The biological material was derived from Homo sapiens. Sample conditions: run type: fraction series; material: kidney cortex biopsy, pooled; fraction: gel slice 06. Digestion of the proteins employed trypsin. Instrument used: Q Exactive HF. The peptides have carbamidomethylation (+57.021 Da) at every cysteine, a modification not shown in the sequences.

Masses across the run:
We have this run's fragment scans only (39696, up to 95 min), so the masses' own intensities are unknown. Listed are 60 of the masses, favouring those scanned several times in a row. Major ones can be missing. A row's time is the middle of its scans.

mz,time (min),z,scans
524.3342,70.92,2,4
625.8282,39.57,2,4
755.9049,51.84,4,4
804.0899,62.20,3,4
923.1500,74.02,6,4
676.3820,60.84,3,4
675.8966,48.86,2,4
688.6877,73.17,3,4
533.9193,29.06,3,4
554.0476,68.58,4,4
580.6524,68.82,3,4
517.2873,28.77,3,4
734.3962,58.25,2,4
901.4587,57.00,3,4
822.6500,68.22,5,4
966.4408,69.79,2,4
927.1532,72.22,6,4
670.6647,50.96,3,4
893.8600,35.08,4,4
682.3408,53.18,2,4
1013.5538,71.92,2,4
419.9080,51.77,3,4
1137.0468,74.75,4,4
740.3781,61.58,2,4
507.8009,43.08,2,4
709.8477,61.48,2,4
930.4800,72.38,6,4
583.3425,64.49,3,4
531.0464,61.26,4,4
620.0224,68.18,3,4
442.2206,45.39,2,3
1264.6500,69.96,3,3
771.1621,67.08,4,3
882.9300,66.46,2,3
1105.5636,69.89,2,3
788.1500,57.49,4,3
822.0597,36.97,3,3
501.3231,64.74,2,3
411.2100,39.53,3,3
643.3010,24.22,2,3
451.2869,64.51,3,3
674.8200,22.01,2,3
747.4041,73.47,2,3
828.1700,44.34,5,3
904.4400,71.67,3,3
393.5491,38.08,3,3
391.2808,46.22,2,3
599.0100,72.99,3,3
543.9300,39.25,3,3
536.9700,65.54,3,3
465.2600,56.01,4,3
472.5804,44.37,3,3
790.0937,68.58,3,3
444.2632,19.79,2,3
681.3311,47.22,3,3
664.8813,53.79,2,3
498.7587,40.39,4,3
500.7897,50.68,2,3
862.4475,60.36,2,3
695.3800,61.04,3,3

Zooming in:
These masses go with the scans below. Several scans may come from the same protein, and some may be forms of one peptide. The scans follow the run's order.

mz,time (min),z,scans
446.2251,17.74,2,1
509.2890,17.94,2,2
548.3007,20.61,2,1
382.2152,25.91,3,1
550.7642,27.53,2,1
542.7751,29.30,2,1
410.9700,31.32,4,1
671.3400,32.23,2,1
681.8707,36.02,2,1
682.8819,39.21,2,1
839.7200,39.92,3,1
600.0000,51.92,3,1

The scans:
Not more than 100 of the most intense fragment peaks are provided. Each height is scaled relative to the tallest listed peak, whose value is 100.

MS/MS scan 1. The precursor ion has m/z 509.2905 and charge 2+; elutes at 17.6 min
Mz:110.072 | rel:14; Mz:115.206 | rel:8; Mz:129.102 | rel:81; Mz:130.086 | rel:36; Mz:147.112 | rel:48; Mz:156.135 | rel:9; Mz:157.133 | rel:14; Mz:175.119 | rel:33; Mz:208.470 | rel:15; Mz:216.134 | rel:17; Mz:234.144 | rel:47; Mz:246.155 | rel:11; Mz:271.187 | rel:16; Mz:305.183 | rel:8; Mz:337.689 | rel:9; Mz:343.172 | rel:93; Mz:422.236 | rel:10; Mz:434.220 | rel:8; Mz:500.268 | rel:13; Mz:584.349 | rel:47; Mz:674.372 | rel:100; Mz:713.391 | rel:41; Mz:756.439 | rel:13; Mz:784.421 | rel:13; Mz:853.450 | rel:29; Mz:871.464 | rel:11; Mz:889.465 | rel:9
Proposed peptides:
1) ALRKDEASK	very strong, 99%
Ion assignments: 129.102 [y1-H2O+], 130.086 [y1-NH3+], 147.112 [y1+], 157.133 [a2+], 216.134 [y2-H2O+], 234.144 [y2+], 305.183 [y3+], 434.220 [y4+], 584.349 [b5+], 713.391 [b6+], 756.439 [a7+], 784.421 [b7+], 853.450 [b8-H2O+], 871.464 [b8+]

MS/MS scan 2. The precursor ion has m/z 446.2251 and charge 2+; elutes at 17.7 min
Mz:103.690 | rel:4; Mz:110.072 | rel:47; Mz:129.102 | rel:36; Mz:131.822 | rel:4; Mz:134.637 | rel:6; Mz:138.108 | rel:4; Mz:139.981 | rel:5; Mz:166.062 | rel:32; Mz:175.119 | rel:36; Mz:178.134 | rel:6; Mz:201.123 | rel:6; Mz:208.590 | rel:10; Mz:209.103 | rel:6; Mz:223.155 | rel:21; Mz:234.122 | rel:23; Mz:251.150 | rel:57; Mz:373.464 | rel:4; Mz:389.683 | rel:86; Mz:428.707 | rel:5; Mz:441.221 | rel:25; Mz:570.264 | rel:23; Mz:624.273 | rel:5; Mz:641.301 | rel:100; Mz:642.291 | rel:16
Proposed peptides:
1) LHAEHER	very strong, 99%
Ion assignments: 110.072 [imm. H], 175.119 [y1+], 209.103 [int HA], 223.155 [a2+], 251.150 [b2+], 389.683 [y6++], 441.221 [y3+], 570.264 [y4+], 624.273 [y5-NH3+], 641.301 [y5+]

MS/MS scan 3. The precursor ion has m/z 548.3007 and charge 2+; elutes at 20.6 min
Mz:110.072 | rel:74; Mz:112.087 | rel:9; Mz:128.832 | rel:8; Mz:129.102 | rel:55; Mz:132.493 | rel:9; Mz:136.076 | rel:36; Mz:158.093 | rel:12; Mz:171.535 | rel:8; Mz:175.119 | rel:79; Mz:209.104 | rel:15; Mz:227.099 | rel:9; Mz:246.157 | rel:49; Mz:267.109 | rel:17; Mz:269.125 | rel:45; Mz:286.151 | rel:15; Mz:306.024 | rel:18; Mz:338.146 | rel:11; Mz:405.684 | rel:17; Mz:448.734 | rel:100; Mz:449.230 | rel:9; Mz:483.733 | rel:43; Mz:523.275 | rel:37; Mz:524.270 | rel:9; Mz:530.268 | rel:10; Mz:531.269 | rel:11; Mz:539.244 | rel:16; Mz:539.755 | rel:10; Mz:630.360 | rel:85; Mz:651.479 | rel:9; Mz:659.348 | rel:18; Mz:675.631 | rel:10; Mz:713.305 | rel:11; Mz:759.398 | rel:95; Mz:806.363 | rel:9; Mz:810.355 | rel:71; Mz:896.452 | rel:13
Proposed peptides:
1) KAHEAALEAR	very strong, 99%
Ion assignments: 110.072 [imm. H], 112.087 [imm. R-NH3], 158.093 [y1-NH3+], 175.119 [y1+], 209.104 [int AH], 246.157 [y2+], 267.109 [int HE], 338.146 [int AHE], 448.734 [y8++], 630.360 [y6+], 759.398 [y7+], 896.452 [y8+]

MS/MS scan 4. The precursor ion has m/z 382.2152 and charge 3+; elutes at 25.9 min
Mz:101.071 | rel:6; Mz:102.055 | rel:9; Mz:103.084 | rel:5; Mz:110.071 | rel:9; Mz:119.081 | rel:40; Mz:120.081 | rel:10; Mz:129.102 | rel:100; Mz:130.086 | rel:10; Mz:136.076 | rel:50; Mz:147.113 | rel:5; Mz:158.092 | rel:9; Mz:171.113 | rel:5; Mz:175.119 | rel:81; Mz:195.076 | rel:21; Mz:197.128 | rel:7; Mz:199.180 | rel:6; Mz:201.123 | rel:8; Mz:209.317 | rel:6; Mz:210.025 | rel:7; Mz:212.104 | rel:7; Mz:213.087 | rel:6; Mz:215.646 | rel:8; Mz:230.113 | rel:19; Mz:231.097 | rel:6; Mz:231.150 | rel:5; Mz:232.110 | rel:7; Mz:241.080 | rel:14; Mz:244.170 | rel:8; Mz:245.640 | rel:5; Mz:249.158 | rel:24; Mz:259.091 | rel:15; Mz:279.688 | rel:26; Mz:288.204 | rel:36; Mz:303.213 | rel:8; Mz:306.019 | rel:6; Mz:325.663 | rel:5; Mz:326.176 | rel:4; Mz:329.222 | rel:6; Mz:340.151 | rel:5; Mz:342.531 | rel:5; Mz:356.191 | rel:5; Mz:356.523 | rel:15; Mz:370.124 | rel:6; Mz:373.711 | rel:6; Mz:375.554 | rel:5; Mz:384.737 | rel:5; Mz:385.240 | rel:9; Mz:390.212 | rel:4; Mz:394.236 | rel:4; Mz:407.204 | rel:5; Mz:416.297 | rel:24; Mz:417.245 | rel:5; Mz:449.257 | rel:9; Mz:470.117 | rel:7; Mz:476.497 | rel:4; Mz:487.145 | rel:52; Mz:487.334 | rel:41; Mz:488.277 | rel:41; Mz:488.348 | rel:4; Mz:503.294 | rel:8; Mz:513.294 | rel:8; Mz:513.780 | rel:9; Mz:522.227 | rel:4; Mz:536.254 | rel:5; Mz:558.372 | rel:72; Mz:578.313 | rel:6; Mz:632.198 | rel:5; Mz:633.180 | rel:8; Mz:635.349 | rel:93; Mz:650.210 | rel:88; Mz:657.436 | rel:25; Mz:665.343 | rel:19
Proposed peptides:
1) TQEEVAALKR	very strong, 99%
Ion assignments: 101.071 [imm. Q], 102.055 [imm. E], 158.092 [y1-NH3+], 175.119 [y1+], 212.104 [b2-H2O+], 213.087 [b2-NH3+], 230.113 [b2+], 244.170 [y4++], 279.688 [y5++], 303.213 [y2+], 329.222 [y6++], 384.737 [y7-H2O++], 416.297 [y3+], 449.257 [y8-H2O++], 487.334 [y4+], 513.294 [y9-H2O++], 513.780 [y9-NH3++], 558.372 [y5+], 657.436 [y6+]

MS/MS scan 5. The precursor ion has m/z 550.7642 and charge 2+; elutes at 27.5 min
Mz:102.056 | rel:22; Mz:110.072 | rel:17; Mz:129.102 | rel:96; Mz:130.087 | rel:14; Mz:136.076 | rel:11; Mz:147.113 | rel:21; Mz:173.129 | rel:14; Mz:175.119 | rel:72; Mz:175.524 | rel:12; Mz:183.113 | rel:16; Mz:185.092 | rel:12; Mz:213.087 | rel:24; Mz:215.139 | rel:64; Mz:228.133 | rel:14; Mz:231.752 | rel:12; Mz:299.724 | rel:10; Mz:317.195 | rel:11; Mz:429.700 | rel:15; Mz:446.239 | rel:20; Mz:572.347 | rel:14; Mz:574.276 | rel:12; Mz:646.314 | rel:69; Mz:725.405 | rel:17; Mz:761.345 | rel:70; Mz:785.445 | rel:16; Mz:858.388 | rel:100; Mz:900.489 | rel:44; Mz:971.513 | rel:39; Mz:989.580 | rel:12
Proposed peptides:
1) LEPDAEEAAR	very strong, 99%
Ion assignments: 102.056 [imm. E], 175.119 [y1+], 185.092 [int PD-CO], 213.087 [int PD], 215.139 [a2+], 317.195 [y3+], 429.700 [y8++], 446.239 [y4+], 646.314 [y6+], 761.345 [y7+], 858.388 [y8+]

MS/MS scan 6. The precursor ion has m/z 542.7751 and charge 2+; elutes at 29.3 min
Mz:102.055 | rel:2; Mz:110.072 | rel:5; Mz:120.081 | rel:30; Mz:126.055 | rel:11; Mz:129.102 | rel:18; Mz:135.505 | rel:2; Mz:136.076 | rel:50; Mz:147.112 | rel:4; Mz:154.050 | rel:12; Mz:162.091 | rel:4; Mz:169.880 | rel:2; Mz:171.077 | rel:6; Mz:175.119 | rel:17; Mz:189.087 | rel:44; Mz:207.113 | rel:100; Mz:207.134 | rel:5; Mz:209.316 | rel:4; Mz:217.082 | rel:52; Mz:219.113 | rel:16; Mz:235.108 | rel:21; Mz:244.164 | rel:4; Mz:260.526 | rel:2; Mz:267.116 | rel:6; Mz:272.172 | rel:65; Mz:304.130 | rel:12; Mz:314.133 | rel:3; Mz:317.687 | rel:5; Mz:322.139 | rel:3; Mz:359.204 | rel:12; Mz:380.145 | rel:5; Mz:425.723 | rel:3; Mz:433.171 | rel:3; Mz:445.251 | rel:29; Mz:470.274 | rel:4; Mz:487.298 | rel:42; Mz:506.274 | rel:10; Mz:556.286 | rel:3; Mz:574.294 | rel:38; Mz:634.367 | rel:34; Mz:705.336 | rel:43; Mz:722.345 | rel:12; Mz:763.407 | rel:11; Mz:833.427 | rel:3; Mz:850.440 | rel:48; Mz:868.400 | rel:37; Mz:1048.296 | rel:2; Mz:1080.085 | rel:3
Proposed peptides:
1) SFSEFPSRK	very strong, 99%
Ion assignments: 102.055 [imm. E], 120.081 [imm. F], 129.102 [y1-H2O+], 147.112 [y1+], 207.113 [a2+], 235.108 [b2+], 304.130 [b3-H2O+], 317.687 [y5++], 322.139 [b3+], 425.723 [y7++], 433.171 [b4-H2O+], 470.274 [y4-NH3+], 487.298 [y4+], 634.367 [y5+], 763.407 [y6+], 850.440 [y7+]
Another precursor seems to contribute: SEYMEGNVR (2+), giving 175.119 [y1+], 217.082 [b2+], 380.145 [b3+], 445.251 [y4+], 574.294 [y5+], 705.336 [y6+], 868.400 [y7+]

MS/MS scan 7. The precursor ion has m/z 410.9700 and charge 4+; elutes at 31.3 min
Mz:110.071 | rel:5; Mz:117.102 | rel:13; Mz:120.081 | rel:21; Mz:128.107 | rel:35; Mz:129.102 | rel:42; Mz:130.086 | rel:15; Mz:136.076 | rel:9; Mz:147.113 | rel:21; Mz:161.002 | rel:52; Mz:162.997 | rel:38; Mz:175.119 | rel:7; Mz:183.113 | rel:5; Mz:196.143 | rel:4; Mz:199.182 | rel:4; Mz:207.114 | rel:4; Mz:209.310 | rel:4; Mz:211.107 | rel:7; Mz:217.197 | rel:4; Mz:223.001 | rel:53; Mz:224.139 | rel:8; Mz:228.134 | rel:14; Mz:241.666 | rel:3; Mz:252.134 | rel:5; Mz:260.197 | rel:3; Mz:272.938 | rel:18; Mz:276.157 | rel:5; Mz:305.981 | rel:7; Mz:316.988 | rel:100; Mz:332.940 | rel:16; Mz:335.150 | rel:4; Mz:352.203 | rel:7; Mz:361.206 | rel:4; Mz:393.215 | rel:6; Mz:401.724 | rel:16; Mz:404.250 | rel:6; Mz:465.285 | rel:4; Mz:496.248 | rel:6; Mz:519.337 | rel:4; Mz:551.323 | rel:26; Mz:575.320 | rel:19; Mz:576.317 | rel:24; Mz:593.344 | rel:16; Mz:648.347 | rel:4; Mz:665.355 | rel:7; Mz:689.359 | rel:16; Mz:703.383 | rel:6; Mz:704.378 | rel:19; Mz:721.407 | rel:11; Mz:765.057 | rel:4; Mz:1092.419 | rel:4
Proposed peptides: unknown

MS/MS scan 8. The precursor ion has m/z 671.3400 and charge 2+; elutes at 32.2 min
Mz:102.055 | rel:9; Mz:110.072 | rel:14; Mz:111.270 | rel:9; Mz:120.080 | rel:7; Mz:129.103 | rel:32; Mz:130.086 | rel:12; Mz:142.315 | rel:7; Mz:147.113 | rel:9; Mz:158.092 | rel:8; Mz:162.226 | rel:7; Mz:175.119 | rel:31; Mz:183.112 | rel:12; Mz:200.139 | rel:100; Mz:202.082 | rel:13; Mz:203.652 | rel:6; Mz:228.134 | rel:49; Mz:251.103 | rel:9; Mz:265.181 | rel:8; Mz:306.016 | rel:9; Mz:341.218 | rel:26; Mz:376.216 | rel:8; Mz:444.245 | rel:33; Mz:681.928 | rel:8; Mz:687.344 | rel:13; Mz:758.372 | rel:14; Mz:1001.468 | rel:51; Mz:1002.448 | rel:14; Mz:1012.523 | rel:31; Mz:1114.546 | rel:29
Proposed peptides:
1) NLLDQASHSAGTK	very strong, 99%
Ion assignments: 110.072 [imm. H], 129.103 [y1-H2O+], 130.086 [y1-NH3+], 147.113 [y1+], 200.139 [a2+], 228.134 [b2+], 341.218 [b3+], 376.216 [y4+], 687.344 [y7+], 758.372 [y8+], 1001.468 [y10+], 1114.546 [y11+]

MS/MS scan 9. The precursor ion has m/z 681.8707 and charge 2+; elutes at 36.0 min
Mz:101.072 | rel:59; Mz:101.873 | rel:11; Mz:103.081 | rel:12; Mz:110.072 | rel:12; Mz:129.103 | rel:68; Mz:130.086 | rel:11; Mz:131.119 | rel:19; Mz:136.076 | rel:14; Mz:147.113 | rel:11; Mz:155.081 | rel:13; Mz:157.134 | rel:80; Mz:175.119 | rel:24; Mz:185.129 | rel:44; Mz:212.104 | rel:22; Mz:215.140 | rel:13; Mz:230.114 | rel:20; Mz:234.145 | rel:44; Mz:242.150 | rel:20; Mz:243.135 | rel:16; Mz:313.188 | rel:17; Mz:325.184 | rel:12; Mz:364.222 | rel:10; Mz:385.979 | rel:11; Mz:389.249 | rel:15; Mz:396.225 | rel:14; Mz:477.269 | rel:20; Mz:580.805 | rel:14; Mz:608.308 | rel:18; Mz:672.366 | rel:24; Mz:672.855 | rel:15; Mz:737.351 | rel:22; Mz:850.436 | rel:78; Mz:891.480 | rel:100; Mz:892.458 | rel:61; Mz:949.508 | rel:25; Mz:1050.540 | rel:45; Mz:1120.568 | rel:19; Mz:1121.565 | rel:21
Proposed peptides:
1) ALQTVIEMKDSK	very strong, 99%
Ion assignments: 101.072 [imm. Q], 129.103 [y1-H2O+], 130.086 [y1-NH3+], 147.113 [y1+], 157.134 [a2+], 185.129 [b2+], 212.104 [int QT-H2O], 215.140 [int IE-CO], 230.114 [int QT], 234.145 [y2+], 242.150 [int LQ], 243.135 [int IE], 313.188 [b3+], 396.225 [b4-H2O+], 477.269 [y4+], 580.805 [y10-H2O++], 608.308 [y5+], 737.351 [y6+], 850.436 [y7+], 949.508 [y8+]

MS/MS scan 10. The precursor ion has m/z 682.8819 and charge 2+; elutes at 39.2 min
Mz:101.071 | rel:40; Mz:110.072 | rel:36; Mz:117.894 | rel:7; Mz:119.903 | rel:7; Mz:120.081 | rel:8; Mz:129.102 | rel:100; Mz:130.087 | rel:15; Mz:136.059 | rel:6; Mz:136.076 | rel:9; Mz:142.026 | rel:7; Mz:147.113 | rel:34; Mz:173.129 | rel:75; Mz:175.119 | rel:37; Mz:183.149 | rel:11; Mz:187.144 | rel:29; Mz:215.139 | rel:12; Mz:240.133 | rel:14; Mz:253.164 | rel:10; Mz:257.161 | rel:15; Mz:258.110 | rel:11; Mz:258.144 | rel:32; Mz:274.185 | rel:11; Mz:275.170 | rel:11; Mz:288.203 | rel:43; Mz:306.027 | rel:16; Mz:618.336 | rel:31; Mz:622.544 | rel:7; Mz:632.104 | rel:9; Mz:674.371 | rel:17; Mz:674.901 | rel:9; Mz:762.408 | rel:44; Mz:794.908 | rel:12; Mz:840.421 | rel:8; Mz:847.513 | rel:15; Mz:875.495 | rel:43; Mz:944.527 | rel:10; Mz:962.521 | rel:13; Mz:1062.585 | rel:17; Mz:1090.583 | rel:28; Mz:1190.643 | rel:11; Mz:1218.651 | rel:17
Proposed peptides:
1) LRLESYISQQK	very strong, 99%
Ion assignments: 101.071 [imm. Q], 129.102 [y1-H2O+], 130.087 [y1-NH3+], 136.076 [imm. Y], 147.113 [y1+], 253.164 [b2-NH3+], 257.161 [y2-H2O+], 258.144 [y2-NH3+], 275.170 [y2+], 674.371 [precursor-NH3++], 762.408 [b6+], 875.495 [b7+], 944.527 [b8-H2O+], 962.521 [b8+], 1062.585 [a9+], 1090.583 [b9+], 1190.643 [a10+], 1218.651 [b10+]

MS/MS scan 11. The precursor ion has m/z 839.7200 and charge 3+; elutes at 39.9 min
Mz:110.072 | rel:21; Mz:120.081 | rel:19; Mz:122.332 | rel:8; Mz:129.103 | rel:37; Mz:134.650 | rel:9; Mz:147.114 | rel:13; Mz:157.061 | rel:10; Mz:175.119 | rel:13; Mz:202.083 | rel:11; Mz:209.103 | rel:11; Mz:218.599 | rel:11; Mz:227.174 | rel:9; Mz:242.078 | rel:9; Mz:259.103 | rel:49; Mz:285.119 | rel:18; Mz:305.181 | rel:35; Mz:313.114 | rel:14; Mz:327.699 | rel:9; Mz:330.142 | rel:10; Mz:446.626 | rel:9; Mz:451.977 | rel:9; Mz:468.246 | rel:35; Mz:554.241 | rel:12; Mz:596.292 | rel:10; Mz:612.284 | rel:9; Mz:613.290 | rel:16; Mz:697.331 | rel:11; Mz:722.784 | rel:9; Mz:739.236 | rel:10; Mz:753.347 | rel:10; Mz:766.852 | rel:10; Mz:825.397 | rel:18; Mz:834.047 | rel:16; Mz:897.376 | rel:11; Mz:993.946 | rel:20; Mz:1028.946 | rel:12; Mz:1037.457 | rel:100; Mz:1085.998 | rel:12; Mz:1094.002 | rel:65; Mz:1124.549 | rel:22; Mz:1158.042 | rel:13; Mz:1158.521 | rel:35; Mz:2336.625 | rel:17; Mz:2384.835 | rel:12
Proposed peptides:
1) SNGALSTEEREEEMKQMEVYR as its M+1 isotope	strong, 90%
Ion assignments: 175.119 [y1+], 202.083 [b2+], 242.078 [b3-NH3+], 259.103 [b3+], 313.114 [b4-NH3+], 330.142 [b4+], 468.246 [y7-H2O++], 613.290 [b7-H2O+], 697.331 [y5+], 753.347 [y18+++], 825.397 [y6+], 993.946 [y15++], 1028.946 [y16-NH3++], 1037.457 [y16++], 1094.002 [y17++], 1158.042 [y19++]

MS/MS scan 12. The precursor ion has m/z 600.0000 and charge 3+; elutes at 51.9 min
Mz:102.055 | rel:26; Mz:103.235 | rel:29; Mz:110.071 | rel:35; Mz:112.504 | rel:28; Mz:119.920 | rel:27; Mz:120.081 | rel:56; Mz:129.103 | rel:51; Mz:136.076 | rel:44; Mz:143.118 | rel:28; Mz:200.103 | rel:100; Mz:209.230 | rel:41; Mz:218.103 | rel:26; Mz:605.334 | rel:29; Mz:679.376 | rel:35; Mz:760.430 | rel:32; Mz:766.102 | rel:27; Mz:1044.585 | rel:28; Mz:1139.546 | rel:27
Proposed peptides:
1) AAGLQAEIGQVKQELSR	strong, 90%
Ion assignments: 102.055 [imm. E], 200.103 [b3+], 679.376 [y12++], 760.430 [y6+], 1044.585 [y9+]

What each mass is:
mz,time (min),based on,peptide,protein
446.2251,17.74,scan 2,LHAEHER,ERC1
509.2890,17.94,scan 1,ALRKDEASK,ERC1
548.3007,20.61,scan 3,KAHEAALEAR,ERC1
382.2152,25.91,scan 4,TQEEVAALKR,ERC1
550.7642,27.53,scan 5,LEPDAEEAAR,TRPM4
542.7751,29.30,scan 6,SFSEFPSRK,SKIC2
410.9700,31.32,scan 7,not assigned,-
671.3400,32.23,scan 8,NLLDQASHSAGTK,TRPM4
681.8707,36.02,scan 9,ALQTVIEMKDSK,ERC1
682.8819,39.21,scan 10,LRLESYISQQK,TRPM4
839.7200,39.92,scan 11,SNGALSTEEREEEMKQMEVYR as its M+1 isotope,ERC1
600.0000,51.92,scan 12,AAGLQAEIGQVKQELSR,ERC1

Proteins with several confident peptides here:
- Scans 1, 2, 3, 4, 9, 11 and 12: 7 peptides of ELKS/Rab6-interacting/CAST family member 1 (ERC1, Q8IUD2). These scans cover residues 199-207, 270-276, 379-390, 410-430, 461-477, 719-728 and 954-963 of its 1116 residues.
- Scans 5, 8 and 10: 3 peptides of Transient receptor potential cation channel subfamily M member 4 (TRPM4, Q8TD43). These scans cover residues 251-261, 475-487 and 602-611 of its 1214 residues.